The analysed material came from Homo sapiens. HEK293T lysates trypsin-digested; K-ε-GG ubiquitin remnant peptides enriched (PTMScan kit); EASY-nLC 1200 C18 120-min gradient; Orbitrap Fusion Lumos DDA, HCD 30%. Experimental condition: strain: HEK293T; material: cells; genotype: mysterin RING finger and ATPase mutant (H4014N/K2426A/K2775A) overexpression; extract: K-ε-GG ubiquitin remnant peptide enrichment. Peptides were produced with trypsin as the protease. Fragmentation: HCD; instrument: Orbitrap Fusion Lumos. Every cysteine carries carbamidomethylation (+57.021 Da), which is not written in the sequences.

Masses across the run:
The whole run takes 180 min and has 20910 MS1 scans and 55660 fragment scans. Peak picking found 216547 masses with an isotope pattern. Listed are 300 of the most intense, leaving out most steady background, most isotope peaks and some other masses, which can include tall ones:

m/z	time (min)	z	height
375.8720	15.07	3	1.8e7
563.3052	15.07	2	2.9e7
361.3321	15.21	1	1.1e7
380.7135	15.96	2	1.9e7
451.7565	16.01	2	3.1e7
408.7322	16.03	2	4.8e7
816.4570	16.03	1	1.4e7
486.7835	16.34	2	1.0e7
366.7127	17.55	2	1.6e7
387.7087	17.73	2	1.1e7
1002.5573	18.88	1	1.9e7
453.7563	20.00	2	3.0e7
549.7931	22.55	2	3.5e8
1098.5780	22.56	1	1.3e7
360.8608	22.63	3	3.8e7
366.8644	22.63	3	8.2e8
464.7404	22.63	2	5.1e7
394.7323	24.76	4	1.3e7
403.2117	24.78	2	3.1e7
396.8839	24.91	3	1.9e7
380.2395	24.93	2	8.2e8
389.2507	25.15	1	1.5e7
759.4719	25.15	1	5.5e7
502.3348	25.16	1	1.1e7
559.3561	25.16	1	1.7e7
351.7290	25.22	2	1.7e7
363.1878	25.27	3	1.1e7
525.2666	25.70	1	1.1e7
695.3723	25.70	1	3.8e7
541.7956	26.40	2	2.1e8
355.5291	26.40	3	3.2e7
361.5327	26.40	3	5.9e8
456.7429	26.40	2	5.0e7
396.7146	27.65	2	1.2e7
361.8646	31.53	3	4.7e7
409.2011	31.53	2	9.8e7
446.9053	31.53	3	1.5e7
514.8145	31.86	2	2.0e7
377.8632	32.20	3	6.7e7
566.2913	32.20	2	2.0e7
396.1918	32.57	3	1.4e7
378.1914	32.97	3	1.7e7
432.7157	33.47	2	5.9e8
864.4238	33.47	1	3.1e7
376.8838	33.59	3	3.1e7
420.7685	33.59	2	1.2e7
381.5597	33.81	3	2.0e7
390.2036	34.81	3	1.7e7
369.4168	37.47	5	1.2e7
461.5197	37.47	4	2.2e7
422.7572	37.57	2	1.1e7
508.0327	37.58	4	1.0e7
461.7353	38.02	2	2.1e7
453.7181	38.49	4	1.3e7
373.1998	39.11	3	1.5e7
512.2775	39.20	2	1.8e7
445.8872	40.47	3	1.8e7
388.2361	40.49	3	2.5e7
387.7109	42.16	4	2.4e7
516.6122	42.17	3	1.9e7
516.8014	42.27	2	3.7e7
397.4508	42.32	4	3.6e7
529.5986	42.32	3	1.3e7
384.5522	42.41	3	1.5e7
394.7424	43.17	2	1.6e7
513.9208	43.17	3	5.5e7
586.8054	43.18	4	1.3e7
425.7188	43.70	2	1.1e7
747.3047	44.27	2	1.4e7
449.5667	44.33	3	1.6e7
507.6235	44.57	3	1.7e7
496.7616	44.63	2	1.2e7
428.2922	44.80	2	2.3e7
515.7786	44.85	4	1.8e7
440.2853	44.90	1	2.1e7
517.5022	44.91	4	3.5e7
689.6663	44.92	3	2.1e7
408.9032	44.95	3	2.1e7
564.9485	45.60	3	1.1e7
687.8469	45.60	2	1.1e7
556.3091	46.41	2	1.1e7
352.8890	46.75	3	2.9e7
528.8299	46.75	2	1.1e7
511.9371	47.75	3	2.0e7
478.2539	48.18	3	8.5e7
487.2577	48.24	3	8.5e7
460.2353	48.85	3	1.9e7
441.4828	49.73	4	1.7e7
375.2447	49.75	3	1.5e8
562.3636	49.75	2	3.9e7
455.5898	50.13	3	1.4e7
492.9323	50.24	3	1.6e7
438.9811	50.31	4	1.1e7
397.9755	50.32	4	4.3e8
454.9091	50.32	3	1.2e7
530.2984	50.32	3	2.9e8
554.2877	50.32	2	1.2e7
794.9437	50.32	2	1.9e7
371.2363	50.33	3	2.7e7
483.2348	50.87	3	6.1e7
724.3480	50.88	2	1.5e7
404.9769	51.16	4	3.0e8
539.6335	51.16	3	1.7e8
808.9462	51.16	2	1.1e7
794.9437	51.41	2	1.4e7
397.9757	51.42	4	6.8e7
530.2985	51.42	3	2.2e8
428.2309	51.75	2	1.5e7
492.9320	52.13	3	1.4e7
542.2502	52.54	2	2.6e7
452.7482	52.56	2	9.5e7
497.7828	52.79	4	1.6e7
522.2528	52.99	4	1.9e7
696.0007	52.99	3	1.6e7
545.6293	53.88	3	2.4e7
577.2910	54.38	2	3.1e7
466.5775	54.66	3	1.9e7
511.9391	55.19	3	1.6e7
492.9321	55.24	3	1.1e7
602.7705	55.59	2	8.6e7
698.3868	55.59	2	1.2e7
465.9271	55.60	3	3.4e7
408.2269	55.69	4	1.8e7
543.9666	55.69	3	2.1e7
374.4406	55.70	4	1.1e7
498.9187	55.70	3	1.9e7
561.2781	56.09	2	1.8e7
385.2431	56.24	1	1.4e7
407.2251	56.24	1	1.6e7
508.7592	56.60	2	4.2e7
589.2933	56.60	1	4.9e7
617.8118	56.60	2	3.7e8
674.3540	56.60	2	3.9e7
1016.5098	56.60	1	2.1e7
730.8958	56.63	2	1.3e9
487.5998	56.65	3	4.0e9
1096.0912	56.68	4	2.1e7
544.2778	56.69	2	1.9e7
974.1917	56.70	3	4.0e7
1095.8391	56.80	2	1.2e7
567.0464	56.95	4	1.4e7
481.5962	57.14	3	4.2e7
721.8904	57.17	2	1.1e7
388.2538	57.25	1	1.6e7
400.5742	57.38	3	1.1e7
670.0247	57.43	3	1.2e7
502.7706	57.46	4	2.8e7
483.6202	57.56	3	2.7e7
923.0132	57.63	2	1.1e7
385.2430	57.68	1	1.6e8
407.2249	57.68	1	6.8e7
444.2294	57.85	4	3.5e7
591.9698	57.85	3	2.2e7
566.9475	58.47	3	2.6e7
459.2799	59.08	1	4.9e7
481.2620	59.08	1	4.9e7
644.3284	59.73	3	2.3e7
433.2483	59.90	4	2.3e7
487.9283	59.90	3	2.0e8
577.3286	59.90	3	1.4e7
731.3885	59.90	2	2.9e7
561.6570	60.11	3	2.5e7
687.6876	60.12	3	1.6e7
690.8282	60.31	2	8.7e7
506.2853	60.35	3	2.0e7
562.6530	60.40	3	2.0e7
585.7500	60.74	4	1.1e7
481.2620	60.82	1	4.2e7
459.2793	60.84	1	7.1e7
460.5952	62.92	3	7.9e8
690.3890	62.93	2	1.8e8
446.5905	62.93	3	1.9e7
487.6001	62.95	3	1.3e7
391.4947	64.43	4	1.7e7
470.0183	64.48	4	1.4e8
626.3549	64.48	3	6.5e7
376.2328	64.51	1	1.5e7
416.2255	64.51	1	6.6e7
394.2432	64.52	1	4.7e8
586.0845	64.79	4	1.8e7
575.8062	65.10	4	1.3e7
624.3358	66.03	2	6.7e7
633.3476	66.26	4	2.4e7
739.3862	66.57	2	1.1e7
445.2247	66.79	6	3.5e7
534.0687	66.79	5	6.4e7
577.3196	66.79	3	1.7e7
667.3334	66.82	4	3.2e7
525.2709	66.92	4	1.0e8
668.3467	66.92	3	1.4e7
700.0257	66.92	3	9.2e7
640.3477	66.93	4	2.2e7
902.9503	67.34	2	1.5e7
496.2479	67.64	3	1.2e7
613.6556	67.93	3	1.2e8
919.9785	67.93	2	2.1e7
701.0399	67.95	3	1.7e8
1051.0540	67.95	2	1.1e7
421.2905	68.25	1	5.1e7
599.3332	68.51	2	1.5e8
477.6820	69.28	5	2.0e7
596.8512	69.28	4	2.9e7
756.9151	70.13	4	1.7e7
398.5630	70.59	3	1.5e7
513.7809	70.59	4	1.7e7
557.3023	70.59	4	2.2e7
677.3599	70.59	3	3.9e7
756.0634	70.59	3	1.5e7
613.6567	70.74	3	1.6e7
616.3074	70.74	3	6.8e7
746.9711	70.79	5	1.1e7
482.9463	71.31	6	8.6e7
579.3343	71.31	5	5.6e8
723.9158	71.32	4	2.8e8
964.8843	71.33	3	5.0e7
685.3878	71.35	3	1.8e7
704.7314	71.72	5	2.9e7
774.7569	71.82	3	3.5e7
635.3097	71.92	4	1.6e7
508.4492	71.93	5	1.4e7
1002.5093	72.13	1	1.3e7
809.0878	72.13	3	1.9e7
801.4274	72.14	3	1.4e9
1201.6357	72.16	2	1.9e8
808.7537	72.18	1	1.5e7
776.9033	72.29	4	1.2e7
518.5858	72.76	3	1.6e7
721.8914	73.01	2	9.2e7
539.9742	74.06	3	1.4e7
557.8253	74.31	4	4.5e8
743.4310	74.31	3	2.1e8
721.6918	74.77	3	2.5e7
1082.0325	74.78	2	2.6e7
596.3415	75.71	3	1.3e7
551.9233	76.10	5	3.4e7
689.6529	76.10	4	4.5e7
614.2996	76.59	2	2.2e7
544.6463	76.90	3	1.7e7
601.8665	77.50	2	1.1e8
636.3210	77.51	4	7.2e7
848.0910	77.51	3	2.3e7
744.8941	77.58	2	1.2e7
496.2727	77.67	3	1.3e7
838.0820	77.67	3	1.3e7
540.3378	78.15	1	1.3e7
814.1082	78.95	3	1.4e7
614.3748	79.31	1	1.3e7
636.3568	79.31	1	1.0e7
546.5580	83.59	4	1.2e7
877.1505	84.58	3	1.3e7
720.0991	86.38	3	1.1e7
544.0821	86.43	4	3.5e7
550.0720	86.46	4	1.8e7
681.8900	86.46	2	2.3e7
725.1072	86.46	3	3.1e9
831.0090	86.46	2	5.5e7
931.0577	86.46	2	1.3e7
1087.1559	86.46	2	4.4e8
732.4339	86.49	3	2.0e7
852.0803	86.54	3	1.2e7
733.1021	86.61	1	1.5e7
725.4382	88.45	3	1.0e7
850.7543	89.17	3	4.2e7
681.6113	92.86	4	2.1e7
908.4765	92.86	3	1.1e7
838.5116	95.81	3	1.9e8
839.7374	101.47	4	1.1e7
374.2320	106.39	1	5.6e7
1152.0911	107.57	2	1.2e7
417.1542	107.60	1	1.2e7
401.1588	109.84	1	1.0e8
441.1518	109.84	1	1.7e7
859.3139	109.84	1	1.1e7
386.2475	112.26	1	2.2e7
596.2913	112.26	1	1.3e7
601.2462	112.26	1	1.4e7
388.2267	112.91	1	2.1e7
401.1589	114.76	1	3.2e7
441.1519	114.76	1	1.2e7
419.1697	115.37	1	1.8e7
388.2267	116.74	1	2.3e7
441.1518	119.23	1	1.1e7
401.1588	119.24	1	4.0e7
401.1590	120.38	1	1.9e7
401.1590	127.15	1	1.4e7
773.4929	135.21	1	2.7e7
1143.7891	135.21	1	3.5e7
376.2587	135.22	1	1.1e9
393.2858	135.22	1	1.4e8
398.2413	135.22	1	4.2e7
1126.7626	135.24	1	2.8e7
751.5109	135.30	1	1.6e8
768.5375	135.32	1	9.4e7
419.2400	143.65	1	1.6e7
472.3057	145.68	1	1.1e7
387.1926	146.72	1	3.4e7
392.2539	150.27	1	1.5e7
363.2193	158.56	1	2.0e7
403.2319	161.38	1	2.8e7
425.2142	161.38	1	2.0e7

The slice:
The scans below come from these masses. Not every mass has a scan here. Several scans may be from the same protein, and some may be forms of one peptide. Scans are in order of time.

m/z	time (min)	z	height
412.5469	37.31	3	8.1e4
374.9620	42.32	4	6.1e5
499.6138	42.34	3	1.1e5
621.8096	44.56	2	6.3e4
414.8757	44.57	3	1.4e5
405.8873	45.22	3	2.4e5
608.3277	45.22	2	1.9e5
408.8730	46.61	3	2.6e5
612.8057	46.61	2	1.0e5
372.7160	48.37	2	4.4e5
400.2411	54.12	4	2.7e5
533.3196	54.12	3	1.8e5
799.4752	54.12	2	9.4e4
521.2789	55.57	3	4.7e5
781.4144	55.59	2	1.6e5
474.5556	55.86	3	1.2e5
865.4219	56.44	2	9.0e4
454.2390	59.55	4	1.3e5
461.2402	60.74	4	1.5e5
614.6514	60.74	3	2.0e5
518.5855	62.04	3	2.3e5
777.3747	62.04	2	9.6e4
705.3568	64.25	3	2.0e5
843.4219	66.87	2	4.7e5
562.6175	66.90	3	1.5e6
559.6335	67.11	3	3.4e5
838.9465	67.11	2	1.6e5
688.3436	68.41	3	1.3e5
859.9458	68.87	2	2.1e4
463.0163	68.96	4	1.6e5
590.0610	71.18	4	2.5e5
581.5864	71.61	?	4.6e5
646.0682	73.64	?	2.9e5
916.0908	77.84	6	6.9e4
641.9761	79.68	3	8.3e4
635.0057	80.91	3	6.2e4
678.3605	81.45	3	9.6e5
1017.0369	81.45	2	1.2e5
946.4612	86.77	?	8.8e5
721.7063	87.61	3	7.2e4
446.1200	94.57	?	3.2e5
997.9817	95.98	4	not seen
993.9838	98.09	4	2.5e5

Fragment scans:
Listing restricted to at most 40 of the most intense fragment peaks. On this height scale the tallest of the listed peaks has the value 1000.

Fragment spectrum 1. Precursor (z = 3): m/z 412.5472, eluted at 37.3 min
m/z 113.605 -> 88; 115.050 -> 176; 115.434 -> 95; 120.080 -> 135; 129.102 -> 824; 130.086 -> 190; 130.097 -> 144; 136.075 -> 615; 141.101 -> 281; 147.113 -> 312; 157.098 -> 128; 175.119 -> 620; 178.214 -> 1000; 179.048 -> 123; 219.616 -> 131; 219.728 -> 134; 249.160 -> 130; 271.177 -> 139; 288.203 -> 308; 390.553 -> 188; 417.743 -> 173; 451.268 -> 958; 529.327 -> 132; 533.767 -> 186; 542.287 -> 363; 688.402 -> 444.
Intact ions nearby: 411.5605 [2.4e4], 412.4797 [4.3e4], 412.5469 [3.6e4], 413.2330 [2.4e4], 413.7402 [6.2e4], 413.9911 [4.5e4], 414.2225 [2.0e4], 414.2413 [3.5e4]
Assignments: nothing assigned
Ranked matches: unknown

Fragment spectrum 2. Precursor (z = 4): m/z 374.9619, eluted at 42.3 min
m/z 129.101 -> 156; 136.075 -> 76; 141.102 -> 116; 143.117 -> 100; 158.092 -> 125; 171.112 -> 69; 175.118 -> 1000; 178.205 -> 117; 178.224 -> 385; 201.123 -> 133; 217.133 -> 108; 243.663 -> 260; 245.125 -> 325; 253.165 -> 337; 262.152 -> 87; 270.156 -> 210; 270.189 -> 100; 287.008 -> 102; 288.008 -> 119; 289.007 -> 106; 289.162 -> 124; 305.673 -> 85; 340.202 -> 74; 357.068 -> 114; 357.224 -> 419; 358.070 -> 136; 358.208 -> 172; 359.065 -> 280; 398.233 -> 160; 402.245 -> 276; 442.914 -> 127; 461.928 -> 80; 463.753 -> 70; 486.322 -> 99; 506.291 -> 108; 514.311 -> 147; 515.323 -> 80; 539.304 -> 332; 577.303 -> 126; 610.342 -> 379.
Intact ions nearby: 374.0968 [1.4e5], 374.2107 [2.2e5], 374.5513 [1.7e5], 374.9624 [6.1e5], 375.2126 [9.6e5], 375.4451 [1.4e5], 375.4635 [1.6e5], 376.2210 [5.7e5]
Assignments: 175.12 -> y1+ | 289.16 -> y2+ | 402.25 -> y3+ | 539.30 -> y4+ | 270.16 -> y4++ | 610.34 -> y5+ | 305.67 -> y5++ | 270.19 -> b2+ | 514.31 -> b4+ | 158.09 -> y1-NH3+ | 253.17 -> b2-NH3+ | 486.32 -> a4+
Ranked matches: {"IRPFMK(+114.04)AHLNR": "secure"}
Source protein: Ubiquitin-like domain-containing CTD phosphatase 1 (UBLCP1, Q8WVY7)

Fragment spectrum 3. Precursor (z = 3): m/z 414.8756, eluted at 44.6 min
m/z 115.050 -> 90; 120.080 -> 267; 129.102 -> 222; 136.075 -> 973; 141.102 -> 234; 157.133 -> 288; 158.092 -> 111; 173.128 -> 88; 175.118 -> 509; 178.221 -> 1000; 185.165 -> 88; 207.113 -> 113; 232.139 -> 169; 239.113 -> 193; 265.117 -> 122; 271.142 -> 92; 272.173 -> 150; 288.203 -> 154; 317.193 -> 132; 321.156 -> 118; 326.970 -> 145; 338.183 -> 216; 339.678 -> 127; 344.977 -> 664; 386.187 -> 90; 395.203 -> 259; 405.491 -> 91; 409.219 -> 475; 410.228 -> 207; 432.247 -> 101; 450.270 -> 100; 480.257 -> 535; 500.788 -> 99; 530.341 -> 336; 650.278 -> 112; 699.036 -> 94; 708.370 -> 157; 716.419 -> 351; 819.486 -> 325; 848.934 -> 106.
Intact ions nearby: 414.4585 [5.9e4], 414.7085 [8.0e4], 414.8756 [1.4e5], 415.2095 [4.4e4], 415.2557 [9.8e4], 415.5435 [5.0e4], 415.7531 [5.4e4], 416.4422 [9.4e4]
Assignments: 175.12 -> y1+ | 338.18 -> y2+ | 409.22 -> y3+ | 480.26 -> y4+ | 708.37 -> y6+ | 650.28 -> b4+ | 158.09 -> y1-NH3+ | 321.16 -> y2-NH3+ | 265.12 -> a2+ | 136.08 -> immonium Y
Ranked matches: {"YEK(+114.04)DIAAYR": "secure"}
Source protein: High mobility group protein B1 (HMGB1, P09429) (or a close relative)

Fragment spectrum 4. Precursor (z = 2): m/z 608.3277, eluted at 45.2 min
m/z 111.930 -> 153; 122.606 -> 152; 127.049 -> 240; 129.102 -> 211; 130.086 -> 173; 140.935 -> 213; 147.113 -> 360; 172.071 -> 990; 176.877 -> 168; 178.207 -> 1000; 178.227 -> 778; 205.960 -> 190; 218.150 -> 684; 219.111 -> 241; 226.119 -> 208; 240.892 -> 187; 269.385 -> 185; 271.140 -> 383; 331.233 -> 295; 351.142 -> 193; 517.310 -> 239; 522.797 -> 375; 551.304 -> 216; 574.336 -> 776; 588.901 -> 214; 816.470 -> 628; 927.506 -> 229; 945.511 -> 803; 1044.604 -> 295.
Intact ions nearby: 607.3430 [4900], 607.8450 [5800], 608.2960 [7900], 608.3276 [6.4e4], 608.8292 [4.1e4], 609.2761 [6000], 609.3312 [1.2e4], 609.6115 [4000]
Assignments: 147.11 -> y1+ | 218.15 -> y2+ | 331.23 -> y3+ | 517.31 -> y4+ | 574.34 -> y5+ | 816.47 -> y6+ | 945.51 -> y7+ | 522.80 -> y8++ | 172.07 -> b2+ | 271.14 -> b3+ | 129.10 -> y1-H2O+ | 130.09 -> y1-NH3+ | 927.51 -> y7-H2O+
Ranked matches: {"GNVEK(+114.04)GWLAK": "secure"}
Source protein: TRPM8 channel-associated factor 1 (TCAF1, Q9Y4C2)

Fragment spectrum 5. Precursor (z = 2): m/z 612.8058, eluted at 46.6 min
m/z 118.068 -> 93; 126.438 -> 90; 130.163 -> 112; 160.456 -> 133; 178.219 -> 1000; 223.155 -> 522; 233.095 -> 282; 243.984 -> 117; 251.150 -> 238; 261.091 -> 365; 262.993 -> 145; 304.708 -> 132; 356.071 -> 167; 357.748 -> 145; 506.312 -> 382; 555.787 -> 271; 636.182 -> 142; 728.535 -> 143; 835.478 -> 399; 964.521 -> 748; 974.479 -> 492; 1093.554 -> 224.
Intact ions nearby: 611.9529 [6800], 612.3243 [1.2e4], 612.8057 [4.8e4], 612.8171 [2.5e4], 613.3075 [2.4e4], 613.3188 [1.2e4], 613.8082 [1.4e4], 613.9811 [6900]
Assignments: 506.31 -> y4+ | 835.48 -> y6+ | 964.52 -> y7+ | 1093.55 -> y8+ | 261.09 -> b2+ | 233.10 -> a2+
Ranked matches: {"MEESK(+114.04)ALFR": "secure"}
Source protein: Guanine nucleotide-binding protein subunit alpha-11 (GNA11, P29992) (or a close relative)

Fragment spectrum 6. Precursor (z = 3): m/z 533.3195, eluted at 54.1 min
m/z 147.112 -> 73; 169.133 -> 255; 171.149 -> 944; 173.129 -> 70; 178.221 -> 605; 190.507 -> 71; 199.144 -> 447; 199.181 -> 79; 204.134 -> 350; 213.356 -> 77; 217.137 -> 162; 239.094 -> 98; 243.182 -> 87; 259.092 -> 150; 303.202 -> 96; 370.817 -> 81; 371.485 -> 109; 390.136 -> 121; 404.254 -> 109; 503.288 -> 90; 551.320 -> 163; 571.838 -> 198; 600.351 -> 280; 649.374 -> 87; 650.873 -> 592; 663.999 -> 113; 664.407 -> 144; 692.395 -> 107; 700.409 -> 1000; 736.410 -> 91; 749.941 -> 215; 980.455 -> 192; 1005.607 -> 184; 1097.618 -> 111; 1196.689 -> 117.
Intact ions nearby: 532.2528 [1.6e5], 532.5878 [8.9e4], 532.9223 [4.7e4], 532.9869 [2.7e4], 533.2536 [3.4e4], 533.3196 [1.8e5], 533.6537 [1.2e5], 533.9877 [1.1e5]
Assignments: 147.11 -> y1+ | 204.13 -> y2+ | 303.20 -> y3+ | 404.25 -> y4+ | 551.32 -> y5+ | 664.41 -> y6+ | 1005.61 -> y8+ | 571.84 -> y9++ | 600.35 -> y10++ | 650.87 -> y11++ | 700.41 -> y12++ | 749.94 -> y13++ | 199.14 -> b2+ | 171.15 -> a2+
Ranked matches: {"VVVTGHK(+114.04)VLFTVGK": "secure"}
Source protein: TRPM8 channel-associated factor 1 (TCAF1, Q9Y4C2)

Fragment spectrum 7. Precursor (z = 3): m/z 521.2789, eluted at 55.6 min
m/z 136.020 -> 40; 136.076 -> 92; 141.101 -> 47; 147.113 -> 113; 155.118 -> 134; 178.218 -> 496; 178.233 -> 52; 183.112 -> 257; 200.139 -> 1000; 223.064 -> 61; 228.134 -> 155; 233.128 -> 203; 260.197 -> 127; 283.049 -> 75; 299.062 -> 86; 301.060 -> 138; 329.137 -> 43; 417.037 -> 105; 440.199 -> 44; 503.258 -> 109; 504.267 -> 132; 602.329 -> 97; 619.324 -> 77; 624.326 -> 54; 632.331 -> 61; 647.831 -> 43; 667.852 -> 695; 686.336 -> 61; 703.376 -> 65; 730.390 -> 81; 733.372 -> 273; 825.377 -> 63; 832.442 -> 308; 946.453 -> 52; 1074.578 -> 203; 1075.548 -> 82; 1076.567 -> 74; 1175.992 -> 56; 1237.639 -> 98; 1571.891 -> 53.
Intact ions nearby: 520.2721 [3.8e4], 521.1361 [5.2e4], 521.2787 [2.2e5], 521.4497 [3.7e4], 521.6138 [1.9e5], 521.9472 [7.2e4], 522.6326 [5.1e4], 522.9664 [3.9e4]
Assignments: 147.11 -> y1+ | 260.20 -> y2+ | 504.27 -> y4+ | 632.33 -> y5+ | 733.37 -> y6+ | 832.44 -> y7+ | 1074.58 -> y8+ | 1237.64 -> y9+ | 619.32 -> y9++ | 667.85 -> y10++ | 228.13 -> b2+ | 730.39 -> b5+ | 200.14 -> a2+ | 503.26 -> int(PYK(+114.04)) | 602.33 -> int(PYK(+114.04)V) | 703.38 -> int(PYK(+114.04)VT) | 136.08 -> immonium Y
Ranked matches: {"NLPYK(+114.04)VTQDELK": "secure"}
Source protein: Nucleolin (NCL, P19338)

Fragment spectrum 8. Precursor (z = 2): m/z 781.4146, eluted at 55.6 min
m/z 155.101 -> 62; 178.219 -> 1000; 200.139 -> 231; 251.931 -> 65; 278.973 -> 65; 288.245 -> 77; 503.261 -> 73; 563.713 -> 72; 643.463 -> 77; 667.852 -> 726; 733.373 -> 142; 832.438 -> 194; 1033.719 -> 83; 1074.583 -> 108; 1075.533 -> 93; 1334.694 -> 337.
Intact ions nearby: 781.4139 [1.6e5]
Same neutral mass as scan 7, at another charge and at about the same time. The peaks in common include scan 7's y6+, y7+, y8+ and y10++.
Assignments: 733.37 -> y6+ | 832.44 -> y7+ | 1074.58 -> y8+ | 1334.69 -> y10+ | 667.85 -> y10++ | 200.14 -> a2+ | 503.26 -> int(PYK(+114.04))
Ranked matches: {"NLPYK(+114.04)VTQDELK": "probable"}
Source protein: Nucleolin (NCL, P19338)

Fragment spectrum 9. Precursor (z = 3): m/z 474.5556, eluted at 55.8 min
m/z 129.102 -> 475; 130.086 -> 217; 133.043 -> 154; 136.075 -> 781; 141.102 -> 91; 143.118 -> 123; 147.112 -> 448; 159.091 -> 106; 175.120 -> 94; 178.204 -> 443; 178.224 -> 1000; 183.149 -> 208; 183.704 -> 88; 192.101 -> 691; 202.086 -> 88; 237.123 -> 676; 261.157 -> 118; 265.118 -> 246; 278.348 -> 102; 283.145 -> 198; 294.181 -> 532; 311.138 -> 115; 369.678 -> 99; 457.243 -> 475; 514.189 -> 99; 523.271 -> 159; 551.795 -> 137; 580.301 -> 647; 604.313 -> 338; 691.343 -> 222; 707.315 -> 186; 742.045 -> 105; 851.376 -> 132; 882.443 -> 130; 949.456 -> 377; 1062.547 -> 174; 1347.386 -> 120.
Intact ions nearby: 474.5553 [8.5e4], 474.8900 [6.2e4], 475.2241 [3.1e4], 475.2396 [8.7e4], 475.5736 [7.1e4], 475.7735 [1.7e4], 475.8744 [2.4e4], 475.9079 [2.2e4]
Assignments: 147.11 -> y1+ | 294.18 -> y2+ | 604.31 -> y4+ | 691.34 -> y5+ | 851.38 -> y6+ | 457.24 -> b3+ | 129.10 -> y1-H2O+ | 130.09 -> y1-NH3+ | 133.04 -> immonium C(cam) | 136.08 -> immonium Y
Ranked matches: {"DK(+114.04)VNCSFYFK": "secure"}
Source protein: Splicing factor U2AF 35 kDa subunit (U2AF1, Q01081) (or a close relative)

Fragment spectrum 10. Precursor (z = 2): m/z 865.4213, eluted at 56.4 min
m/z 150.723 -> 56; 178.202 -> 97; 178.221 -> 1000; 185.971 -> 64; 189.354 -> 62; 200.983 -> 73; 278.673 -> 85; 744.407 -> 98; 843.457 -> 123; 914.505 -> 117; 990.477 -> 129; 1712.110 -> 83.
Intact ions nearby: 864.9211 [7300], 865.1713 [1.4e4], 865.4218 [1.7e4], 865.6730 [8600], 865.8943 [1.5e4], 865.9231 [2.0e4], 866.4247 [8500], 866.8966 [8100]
Assignments: 744.41 -> y6+ | 843.46 -> y7+ | 914.51 -> y8+
Ranked matches: {"EEDAEK(+114.04)AVIDLNNR": "uncertain"}
Source protein: Splicing factor U2AF 35 kDa subunit (U2AF1, Q01081), if the peptide is right

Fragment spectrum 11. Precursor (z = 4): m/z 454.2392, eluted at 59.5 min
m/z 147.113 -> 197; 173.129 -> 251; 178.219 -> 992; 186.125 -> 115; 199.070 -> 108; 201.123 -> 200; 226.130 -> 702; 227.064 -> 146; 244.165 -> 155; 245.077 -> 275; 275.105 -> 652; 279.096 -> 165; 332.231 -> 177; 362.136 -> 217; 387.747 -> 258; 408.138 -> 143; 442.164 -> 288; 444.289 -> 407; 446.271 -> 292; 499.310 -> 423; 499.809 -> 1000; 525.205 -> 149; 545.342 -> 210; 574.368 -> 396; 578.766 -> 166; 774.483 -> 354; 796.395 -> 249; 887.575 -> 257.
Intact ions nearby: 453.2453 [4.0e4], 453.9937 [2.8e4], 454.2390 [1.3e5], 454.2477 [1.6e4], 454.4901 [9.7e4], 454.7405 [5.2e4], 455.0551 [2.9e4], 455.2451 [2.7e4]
Assignments: 147.11 -> y1+ | 446.27 -> y3+ | 574.37 -> y4+ | 774.48 -> y6+ | 387.75 -> y6++ | 887.58 -> y7+ | 444.29 -> y7++ | 245.08 -> b2+ | 408.14 -> b3+ | 499.31 -> y8-H2O++ | 499.81 -> y8-NH3++ | 227.06 -> b2-H2O+ | 173.13 -> int(LS-CO) | 186.13 -> int(KG) | 201.12 -> int(LS) | 279.10 -> int(DY) | 442.16 -> int(DYY)
Ranked matches: {"EDYYDIQLSIKGK(+114.04)K": "uncertain", "EDYYDIQLSIK(+114.04)GKK": "uncertain"}
Localization is not certain.
Source protein: Ubiquitin carboxyl-terminal hydrolase 7 (USP7, Q93009)

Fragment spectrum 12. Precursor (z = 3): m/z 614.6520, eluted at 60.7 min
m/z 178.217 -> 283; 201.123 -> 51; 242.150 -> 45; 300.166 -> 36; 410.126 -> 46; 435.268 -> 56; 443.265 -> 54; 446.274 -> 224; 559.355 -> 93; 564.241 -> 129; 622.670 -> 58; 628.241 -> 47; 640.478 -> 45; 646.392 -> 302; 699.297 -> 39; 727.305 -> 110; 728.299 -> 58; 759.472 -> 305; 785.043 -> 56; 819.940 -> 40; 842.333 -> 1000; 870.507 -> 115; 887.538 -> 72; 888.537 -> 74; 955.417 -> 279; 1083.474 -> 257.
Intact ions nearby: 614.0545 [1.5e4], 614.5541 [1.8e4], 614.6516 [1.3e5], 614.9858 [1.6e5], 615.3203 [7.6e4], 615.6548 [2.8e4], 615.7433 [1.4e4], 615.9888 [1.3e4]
Assignments: 446.27 -> y3+ | 559.36 -> y4+ | 646.39 -> y5+ | 759.47 -> y6+ | 887.54 -> y7+ | 564.24 -> b4+ | 727.31 -> b5+ | 842.33 -> b6+ | 955.42 -> b7+ | 1083.47 -> b8+ | 870.51 -> y7-NH3+ | 435.27 -> y7-H2O++ | 201.12 -> int(LS) | 242.15 -> int(IQ) | 300.17 -> int(K(+114.04)G) | 443.27 -> int(SIK(+114.04)) | 888.54 -> y7+ 13C
Ranked matches: {"REDYYDIQLSIK(+114.04)GK": "secure"}
Source protein: Ubiquitin carboxyl-terminal hydrolase 7 (USP7, Q93009)

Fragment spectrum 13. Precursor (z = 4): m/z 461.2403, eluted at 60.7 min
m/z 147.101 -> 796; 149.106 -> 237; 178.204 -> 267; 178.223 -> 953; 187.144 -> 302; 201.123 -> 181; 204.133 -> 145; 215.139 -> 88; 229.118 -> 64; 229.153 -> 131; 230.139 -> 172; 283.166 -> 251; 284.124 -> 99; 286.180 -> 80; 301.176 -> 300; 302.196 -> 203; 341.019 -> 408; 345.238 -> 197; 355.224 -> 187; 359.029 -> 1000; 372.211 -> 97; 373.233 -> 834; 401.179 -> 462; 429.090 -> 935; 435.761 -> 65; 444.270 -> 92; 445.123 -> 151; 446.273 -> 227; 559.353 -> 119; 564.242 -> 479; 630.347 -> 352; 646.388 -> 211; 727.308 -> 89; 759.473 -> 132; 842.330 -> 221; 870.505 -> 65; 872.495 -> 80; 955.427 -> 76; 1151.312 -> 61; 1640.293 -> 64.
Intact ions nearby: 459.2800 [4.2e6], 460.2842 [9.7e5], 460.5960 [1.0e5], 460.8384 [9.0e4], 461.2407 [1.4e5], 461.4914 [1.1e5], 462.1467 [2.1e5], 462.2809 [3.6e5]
The same neutral mass as scan 12, in a different charge state and at about the same time. The peaks in common include that scan's b4+, b5+, b6+, b7+, y3+, y4+, y5+ and y6+.
Assignments: 204.13 -> y2+ | 446.27 -> y3+ | 559.35 -> y4+ | 646.39 -> y5+ | 759.47 -> y6+ | 444.27 -> y7++ | 401.18 -> b3+ | 564.24 -> b4+ | 727.31 -> b5+ | 842.33 -> b6+ | 955.43 -> b7+ | 870.51 -> y7-NH3+ | 435.76 -> y7-NH3++
Ranked matches: {"REDYYDIQLSIK(+114.04)GK": "secure"}
Source protein: Ubiquitin carboxyl-terminal hydrolase 7 (USP7, Q93009)

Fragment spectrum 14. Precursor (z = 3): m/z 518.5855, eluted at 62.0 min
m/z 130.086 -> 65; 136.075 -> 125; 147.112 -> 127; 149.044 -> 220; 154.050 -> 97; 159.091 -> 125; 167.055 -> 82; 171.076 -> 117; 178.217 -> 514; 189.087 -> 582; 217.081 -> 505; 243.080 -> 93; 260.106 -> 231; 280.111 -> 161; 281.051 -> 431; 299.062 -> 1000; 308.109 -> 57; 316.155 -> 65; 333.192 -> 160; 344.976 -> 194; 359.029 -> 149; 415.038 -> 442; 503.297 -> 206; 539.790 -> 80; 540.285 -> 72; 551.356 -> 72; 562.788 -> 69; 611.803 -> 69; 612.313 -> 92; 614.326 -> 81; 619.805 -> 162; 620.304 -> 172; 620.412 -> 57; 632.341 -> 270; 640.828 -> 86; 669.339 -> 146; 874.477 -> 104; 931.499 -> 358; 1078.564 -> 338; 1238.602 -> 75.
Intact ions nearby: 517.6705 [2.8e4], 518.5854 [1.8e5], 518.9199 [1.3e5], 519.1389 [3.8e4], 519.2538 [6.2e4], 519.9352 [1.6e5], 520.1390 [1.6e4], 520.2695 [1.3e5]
Assignments: 147.11 -> y1+ | 333.19 -> y2+ | 503.30 -> y4+ | 632.34 -> y5+ | 874.48 -> y6+ | 931.50 -> y7+ | 1078.56 -> y8+ | 539.79 -> y8++ | 1238.60 -> y9+ | 619.81 -> y9++ | 669.34 -> y10++ | 217.08 -> b2+ | 316.16 -> b3+ | 130.09 -> y1-NH3+ | 614.33 -> y5-H2O+ | 189.09 -> a2+ | 260.11 -> int(VC) | 280.11 -> int(CF-CO) | 308.11 -> int(CF) | 159.09 -> immonium W | 620.30 -> y9++ 13C
Ranked matches: {"SEVCFGK(+114.04)EGLWK": "secure"}
Source protein: Guanine nucleotide-binding protein-like 3 (GNL3, Q9BVP2)

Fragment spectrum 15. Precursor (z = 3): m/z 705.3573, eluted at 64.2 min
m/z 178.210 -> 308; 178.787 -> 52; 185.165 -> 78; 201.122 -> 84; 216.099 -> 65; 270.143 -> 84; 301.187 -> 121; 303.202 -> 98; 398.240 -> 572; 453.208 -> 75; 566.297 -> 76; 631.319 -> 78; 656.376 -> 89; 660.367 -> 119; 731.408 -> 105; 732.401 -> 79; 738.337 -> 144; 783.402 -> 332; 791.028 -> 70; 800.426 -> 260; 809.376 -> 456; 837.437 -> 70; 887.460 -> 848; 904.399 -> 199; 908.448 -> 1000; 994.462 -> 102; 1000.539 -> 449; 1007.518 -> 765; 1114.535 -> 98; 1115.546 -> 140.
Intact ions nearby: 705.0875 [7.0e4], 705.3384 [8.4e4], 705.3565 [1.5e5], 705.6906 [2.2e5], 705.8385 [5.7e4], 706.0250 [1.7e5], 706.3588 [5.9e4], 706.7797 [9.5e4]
Assignments: nothing assigned
Ranked matches: unidentified

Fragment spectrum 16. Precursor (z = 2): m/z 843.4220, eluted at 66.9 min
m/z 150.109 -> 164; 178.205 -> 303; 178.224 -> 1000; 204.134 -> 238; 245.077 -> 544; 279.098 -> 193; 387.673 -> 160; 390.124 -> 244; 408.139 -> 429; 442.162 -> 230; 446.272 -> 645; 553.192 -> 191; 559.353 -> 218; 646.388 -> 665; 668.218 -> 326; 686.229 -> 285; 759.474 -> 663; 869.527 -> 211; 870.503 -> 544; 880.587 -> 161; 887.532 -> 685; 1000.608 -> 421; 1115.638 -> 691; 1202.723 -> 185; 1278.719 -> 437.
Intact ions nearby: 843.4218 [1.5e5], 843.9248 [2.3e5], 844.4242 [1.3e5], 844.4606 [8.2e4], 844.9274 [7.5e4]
Compared with scan 13, the neutral mass is about 156.10 Da lighter. Shared peaks include that scan's y2+, y3+, y4+, y5+ and y6+. Shifted by that mass: scan 13's b3+ to 245.08 (b2+ here), b4+ to 408.14 (b3+ here), b6+ to 686.23 (b5+ here).
Assignments: 204.13 -> y2+ | 446.27 -> y3+ | 559.35 -> y4+ | 646.39 -> y5+ | 759.47 -> y6+ | 887.53 -> y7+ | 1000.61 -> y8+ | 1115.64 -> y9+ | 245.08 -> b2+ | 408.14 -> b3+ | 686.23 -> b5+ | 869.53 -> y7-H2O+ | 870.50 -> y7-NH3+ | 390.12 -> b3-H2O+ | 553.19 -> b4-H2O+ | 668.22 -> b5-H2O+ | 279.10 -> int(DY) | 442.16 -> int(DYY)
Ranked matches: {"EDYYDIQLSIK(+114.04)GK": "secure"}
Source protein: Ubiquitin carboxyl-terminal hydrolase 7 (USP7, Q93009)

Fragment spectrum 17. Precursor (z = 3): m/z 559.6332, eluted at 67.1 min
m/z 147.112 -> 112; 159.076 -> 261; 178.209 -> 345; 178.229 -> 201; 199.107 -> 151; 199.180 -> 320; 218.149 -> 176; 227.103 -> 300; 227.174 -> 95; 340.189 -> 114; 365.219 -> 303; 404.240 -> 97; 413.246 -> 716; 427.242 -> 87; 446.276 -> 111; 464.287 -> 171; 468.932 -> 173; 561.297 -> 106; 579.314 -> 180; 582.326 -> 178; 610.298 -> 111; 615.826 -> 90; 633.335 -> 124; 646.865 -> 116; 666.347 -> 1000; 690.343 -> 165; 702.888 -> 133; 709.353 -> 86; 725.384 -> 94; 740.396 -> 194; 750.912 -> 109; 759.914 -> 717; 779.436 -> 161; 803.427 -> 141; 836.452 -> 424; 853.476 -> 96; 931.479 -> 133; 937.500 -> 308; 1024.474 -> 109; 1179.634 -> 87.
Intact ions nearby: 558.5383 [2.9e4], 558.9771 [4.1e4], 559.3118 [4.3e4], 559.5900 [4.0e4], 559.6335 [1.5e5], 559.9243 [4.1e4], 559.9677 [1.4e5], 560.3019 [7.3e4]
Assignments: 147.11 -> y1+ | 218.15 -> y2+ | 365.22 -> y3+ | 464.29 -> y4+ | 579.31 -> y5+ | 666.35 -> y6+ | 779.44 -> y7+ | 836.45 -> y8+ | 937.50 -> y9+ | 1179.63 -> y10+ | 646.87 -> y11++ | 759.91 -> y13++ | 159.08 -> b2+ | 740.40 -> b6+ | 446.28 -> y4-H2O+ | 561.30 -> y5-H2O+ | 750.91 -> y13-H2O++ | 199.11 -> int(PE-CO) | 227.10 -> int(PE) | 340.19 -> int(PEL) | 582.33 -> int(PELK(+114.04))
Ranked matches: {"SAPELK(+114.04)TGISDVFAK": "secure"}
Source protein: Nucleolin (NCL, P19338)

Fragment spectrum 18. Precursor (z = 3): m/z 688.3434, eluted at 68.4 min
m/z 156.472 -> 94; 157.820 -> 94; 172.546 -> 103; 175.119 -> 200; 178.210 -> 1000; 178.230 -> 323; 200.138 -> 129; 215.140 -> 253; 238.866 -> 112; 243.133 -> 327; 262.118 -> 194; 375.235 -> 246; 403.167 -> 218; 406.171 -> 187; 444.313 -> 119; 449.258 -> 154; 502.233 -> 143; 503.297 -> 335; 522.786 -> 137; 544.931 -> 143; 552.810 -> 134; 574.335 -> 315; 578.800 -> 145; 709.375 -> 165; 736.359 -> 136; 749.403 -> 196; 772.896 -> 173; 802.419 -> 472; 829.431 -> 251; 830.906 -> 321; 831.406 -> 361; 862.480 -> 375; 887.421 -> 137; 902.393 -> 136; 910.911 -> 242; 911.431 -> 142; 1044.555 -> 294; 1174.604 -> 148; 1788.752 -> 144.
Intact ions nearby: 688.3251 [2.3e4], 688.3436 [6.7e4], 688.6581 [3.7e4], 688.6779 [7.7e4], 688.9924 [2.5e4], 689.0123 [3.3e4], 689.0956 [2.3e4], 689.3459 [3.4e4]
Assignments: 175.12 -> y1+ | 375.24 -> y3+ | 503.30 -> y4+ | 574.34 -> y5+ | 802.42 -> y7+ | 1044.56 -> y8+ | 522.79 -> y8++ | 772.90 -> y12++ | 829.43 -> y13++ | 406.17 -> b4+ | 578.80 -> y9-NH3++ | 502.23 -> b5-NH3+ | 736.36 -> b12-H2O++
Ranked matches: {"SGFNLEELEK(+114.04)NNAQSIR": "secure"}
Source protein: Guanine nucleotide-binding protein-like 3 (GNL3, Q9BVP2)

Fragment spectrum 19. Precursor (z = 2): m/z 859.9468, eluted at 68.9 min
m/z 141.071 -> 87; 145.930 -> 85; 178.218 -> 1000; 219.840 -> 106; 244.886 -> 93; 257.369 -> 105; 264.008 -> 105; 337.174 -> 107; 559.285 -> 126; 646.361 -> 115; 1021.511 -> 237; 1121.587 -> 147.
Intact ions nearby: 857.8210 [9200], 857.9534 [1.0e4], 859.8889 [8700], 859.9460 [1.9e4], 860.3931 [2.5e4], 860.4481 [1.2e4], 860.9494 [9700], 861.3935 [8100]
Assignments: 559.29 -> y5+ | 1021.51 -> y8+
Ranked matches: {"ENLK(+114.04)VWIYPEGTR": "uncertain"}
Source protein: 1-acyl-sn-glycerol-3-phosphate acyltransferase beta (AGPAT2, O15120), if the peptide is right

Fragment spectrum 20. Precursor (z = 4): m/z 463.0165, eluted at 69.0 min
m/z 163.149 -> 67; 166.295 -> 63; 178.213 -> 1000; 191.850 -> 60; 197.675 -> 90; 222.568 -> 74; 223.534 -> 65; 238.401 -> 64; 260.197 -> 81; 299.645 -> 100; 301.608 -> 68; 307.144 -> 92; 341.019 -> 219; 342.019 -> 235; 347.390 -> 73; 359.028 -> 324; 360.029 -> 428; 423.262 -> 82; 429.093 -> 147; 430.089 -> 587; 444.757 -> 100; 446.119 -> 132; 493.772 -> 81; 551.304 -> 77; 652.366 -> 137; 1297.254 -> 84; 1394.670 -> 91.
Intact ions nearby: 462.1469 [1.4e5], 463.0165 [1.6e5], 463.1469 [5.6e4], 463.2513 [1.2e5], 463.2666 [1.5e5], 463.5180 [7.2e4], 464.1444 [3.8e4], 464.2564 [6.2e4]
Assignments: 260.20 -> y2+ | 423.26 -> y3+ | 652.37 -> y5+ | 299.65 -> b5-H2O++
Ranked matches: {"DKDKELLK(+114.04)LTQYLK": "outside chance", "DK(+114.04)DKELLKLTQYLK": "outside chance", "DKDK(+114.04)ELLKLTQYLK": "outside chance"}
Localization is not certain.
Source protein: Ubiquitin-like domain-containing CTD phosphatase 1 (UBLCP1, Q8WVY7), if the peptide is right

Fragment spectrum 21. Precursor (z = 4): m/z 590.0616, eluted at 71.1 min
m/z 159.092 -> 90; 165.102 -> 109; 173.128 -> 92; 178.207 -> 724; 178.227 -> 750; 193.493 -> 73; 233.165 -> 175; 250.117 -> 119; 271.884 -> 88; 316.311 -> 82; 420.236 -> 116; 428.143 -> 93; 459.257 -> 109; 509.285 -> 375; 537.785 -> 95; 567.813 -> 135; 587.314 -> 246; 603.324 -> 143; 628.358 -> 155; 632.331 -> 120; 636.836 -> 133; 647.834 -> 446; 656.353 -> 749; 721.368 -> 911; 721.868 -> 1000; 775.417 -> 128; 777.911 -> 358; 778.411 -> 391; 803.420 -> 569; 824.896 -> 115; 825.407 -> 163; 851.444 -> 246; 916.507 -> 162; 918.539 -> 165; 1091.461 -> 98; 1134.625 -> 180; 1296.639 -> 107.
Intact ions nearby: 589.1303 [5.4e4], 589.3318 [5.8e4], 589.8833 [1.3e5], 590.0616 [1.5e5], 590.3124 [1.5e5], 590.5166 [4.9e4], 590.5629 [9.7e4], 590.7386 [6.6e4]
Assignments: 1134.63 -> y8+ | 567.81 -> y8++ | 647.83 -> y9++ | 721.37 -> y10++ | 777.91 -> y11++ | 851.44 -> y12++ | 509.29 -> b5+ | 656.35 -> b6+ | 803.42 -> b7+ | 916.51 -> b8+ | 420.24 -> b4-H2O+ | 628.36 -> a6+ | 721.87 -> y10++ 13C | 778.41 -> y11++ 13C
Ranked matches: {"RPPSAFFLFCSEYRPK(+114.04)IK": "favoured", "RPPSAFFLFCSEYRPKIK(+114.04)": "outside chance"}
Localization is not certain.
Source protein: High mobility group protein B1 (HMGB1, P09429)

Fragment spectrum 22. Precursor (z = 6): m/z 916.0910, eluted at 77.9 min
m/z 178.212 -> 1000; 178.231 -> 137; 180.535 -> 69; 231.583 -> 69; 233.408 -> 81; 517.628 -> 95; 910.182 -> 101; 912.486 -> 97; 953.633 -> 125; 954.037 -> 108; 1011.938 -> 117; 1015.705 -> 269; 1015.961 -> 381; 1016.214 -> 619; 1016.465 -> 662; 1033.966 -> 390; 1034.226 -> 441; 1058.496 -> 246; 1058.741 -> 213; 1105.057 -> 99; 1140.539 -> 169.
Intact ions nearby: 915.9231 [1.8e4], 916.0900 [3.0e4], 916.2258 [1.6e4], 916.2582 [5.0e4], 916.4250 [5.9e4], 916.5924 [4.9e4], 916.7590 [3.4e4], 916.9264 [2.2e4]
Assignments: nothing assigned
Ranked matches: no confident match

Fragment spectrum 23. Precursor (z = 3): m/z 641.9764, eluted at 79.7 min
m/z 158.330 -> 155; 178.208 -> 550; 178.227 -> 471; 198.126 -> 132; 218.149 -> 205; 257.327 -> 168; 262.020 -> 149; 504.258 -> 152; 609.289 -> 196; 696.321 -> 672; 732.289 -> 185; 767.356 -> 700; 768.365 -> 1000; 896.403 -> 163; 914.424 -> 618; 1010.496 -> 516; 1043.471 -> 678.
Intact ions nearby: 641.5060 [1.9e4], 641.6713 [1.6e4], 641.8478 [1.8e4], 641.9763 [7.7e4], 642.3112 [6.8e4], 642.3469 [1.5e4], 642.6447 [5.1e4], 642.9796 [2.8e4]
Assignments: 218.15 -> y2+ | 609.29 -> y5+ | 696.32 -> y6+ | 767.36 -> y7+ | 914.42 -> y8+ | 1043.47 -> y9+ | 768.37 -> b6+ | 1010.50 -> b8+
Ranked matches: {"SK(+114.04)GYAFIEFASFEDAK": "probable"}
Source protein: Nucleolin (NCL, P19338)

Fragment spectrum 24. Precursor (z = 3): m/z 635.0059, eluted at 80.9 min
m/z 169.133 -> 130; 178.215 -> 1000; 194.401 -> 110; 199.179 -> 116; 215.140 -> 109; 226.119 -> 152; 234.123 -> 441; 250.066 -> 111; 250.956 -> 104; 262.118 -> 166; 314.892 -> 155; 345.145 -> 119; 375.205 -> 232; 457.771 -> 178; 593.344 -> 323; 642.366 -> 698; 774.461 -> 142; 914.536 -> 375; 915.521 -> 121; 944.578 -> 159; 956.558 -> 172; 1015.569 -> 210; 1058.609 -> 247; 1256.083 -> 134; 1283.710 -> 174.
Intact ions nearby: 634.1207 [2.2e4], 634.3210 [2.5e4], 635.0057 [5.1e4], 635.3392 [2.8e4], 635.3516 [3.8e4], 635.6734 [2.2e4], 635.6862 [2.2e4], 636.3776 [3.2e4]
Assignments: 774.46 -> y5+ | 944.58 -> y7+ | 1058.61 -> y8+ | 1283.71 -> y10+ | 642.37 -> y10++ | 262.12 -> b2+ | 375.21 -> b3+ | 234.12 -> a2+
Ranked matches: {"NFLMNPQNGLK(+114.04)IRPF": "probable"}
Source protein: Ubiquitin-like domain-containing CTD phosphatase 1 (UBLCP1, Q8WVY7)

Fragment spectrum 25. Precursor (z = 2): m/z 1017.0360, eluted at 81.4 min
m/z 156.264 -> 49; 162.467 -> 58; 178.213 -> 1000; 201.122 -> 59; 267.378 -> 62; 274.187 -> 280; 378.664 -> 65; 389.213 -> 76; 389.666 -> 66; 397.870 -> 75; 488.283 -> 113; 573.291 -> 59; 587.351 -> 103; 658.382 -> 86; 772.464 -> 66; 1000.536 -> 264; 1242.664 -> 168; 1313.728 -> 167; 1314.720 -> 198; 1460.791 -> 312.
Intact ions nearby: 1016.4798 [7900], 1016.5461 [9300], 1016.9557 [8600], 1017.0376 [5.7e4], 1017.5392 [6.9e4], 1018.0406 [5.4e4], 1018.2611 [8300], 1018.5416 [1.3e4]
Assignments: 274.19 -> y2+ | 389.21 -> y3+ | 488.28 -> y4+ | 587.35 -> y5+ | 658.38 -> y6+ | 1000.54 -> y9+ | 1242.66 -> y10+ | 1313.73 -> y11+ | 1460.79 -> y12+ | 573.29 -> b6+ | 201.12 -> int(IS)
Ranked matches: {"TGISDVFAK(+114.04)NDLAVVDVR": "secure"}
Source protein: Nucleolin (NCL, P19338)

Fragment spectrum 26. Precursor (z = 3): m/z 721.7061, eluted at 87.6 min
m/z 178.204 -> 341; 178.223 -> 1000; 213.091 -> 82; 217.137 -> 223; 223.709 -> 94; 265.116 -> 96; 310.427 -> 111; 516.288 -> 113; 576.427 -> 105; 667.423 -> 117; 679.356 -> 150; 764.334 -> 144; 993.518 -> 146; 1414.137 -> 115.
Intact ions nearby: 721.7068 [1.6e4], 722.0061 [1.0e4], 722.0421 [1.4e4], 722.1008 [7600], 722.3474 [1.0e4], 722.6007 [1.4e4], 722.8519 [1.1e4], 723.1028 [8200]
Assignments: 516.29 -> y4+ | 679.36 -> y5+ | 993.52 -> y8+
Ranked matches: {"TIK(+114.04)DLQEEVSNLYNNIR": "uncertain"}
Source protein: E3 UFM1-protein ligase 1 (UFL1, O94874), if the peptide is right

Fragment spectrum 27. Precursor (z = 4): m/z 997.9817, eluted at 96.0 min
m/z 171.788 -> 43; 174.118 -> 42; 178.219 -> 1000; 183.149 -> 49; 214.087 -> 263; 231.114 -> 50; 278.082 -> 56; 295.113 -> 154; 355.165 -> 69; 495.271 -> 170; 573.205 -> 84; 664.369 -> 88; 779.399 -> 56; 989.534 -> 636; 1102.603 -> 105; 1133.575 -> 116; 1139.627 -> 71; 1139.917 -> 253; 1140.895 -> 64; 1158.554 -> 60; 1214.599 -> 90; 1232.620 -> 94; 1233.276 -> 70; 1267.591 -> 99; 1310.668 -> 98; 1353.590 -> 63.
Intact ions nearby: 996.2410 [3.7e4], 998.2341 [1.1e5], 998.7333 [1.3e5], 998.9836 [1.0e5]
Assignments: 664.37 -> y5+ | 779.40 -> y6+ | 989.53 -> y8+ | 495.27 -> y8++ | 295.11 -> b2+ | 573.21 -> b4+ | 231.11 -> b2-CH4SO+ | 355.17 -> int(PEQ)
Ranked matches: {"FM(+15.99)YDPQTDQNIK(+114.04)INDRFEFPEQLPLDEFLQK": "uncertain"}
Source protein: Ubiquitin carboxyl-terminal hydrolase 7 (USP7, Q93009), if the peptide is right

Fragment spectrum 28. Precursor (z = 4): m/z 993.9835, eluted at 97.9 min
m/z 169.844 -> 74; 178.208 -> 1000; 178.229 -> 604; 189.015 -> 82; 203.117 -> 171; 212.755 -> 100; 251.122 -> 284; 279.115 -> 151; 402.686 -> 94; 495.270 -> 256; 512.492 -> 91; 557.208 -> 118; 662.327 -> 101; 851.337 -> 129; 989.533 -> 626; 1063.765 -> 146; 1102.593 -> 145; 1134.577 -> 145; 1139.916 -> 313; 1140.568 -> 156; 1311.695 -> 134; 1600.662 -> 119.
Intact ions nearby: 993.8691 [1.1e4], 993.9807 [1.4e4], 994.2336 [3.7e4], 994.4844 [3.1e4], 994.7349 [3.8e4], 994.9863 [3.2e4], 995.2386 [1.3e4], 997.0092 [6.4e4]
Assignments: 989.53 -> y8+ | 495.27 -> y8++ | 279.12 -> b2+ | 557.21 -> b4+ | 251.12 -> a2+
Ranked matches: {"FMYDPQTDQNIK(+114.04)INDRFEFPEQLPLDEFLQK": "uncertain"}
Source protein: Ubiquitin carboxyl-terminal hydrolase 7 (USP7, Q93009), if the peptide is right

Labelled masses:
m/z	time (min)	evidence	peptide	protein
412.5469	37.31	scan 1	unknown	-
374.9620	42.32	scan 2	IRPFMK(+114.04)AHLNR	UBLCP1
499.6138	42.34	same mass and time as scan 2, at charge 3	IRPFMK(+114.04)AHLNR	UBLCP1
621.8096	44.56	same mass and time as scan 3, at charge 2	YEK(+114.04)DIAAYR	HMGB1 (or a close relative)
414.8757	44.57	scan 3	YEK(+114.04)DIAAYR	HMGB1 (or a close relative)
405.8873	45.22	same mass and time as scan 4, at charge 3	GNVEK(+114.04)GWLAK	TCAF1
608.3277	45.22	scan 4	GNVEK(+114.04)GWLAK	TCAF1
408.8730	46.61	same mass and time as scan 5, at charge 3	MEESK(+114.04)ALFR	GNA11 (or a close relative)
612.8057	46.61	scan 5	MEESK(+114.04)ALFR	GNA11 (or a close relative)
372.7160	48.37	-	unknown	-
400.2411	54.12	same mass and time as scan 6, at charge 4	VVVTGHK(+114.04)VLFTVGK	TCAF1
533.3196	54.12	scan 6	VVVTGHK(+114.04)VLFTVGK	TCAF1
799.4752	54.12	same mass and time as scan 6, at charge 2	VVVTGHK(+114.04)VLFTVGK	TCAF1
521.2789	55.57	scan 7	NLPYK(+114.04)VTQDELK	NCL
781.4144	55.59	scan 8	NLPYK(+114.04)VTQDELK	NCL
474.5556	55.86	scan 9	DK(+114.04)VNCSFYFK	U2AF1 (or a close relative)
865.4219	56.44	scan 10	EEDAEK(+114.04)AVIDLNNR (uncertain)	U2AF1, if the peptide is right
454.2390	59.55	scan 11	EDYYDIQLSIKGK(+114.04)K (site uncertain)	USP7
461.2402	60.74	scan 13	REDYYDIQLSIK(+114.04)GK	USP7
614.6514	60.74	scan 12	REDYYDIQLSIK(+114.04)GK	USP7
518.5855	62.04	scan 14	SEVCFGK(+114.04)EGLWK	GNL3
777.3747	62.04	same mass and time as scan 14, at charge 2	SEVCFGK(+114.04)EGLWK	GNL3
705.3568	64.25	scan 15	unknown	-
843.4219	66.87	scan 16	EDYYDIQLSIK(+114.04)GK	USP7
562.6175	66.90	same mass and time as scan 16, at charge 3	EDYYDIQLSIK(+114.04)GK	USP7
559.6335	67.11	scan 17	SAPELK(+114.04)TGISDVFAK	NCL
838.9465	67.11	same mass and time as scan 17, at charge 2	SAPELK(+114.04)TGISDVFAK	NCL
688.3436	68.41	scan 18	SGFNLEELEK(+114.04)NNAQSIR	GNL3
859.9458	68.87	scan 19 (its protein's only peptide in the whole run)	ENLK(+114.04)VWIYPEGTR (uncertain)	AGPAT2, if the peptide is right (rests on one peptide)
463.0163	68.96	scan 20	DKDKELLK(+114.04)LTQYLK (only a guess)	UBLCP1, if the peptide is right
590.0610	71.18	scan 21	RPPSAFFLFCSEYRPK(+114.04)IK (site uncertain)	HMGB1
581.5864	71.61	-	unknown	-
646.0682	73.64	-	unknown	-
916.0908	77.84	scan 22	unknown	-
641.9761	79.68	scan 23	SK(+114.04)GYAFIEFASFEDAK	NCL
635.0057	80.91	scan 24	NFLMNPQNGLK(+114.04)IRPF	UBLCP1
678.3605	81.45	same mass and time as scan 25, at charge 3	TGISDVFAK(+114.04)NDLAVVDVR	NCL
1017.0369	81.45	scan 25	TGISDVFAK(+114.04)NDLAVVDVR	NCL
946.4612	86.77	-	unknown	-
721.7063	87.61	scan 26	TIK(+114.04)DLQEEVSNLYNNIR (uncertain)	UFL1, if the peptide is right
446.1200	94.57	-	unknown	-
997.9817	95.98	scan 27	FM(+15.99)YDPQTDQNIK(+114.04)INDRFEFPEQLPLDEFLQK (uncertain)	USP7, if the peptide is right
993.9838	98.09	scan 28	FMYDPQTDQNIK(+114.04)INDRFEFPEQLPLDEFLQK (uncertain)	USP7, if the peptide is right

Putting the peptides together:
- Scans 2 and 24: 2 peptides of Ubiquitin-like domain-containing CTD phosphatase 1 (UBLCP1, Q8WVY7). These scans cover residues 257-278 of its 318 residues. Scan 20 may belong here too.
- Scans 3 and 21: 2 peptides of High mobility group protein B1 (HMGB1, P09429). These scans cover residues 97-114 and 155-163 of its 215 residues. 1 of the peptides could also come from a close relative.
- Scans 4 and 6: 2 peptides of TRPM8 channel-associated factor 1 (TCAF1, Q9Y4C2). These scans cover residues 268-281 and 430-439 of its 921 residues.
- Scans 7, 8, 17, 23 and 25: 4 peptides of Nucleolin (NCL, P19338). These scans cover residues 319-342, 399-410 and 522-537 of its 710 residues.
- Scans 11, 12, 13 and 16: 3 peptides of Ubiquitin carboxyl-terminal hydrolase 7 (USP7, Q93009). These scans cover residues 344-358 of its 1102 residues. Scans 27 and 28 may belong here too.
- Scans 14 and 18: 2 peptides of Guanine nucleotide-binding protein-like 3 (GNL3, Q9BVP2). These scans cover residues 231-242 and 425-441 of its 549 residues.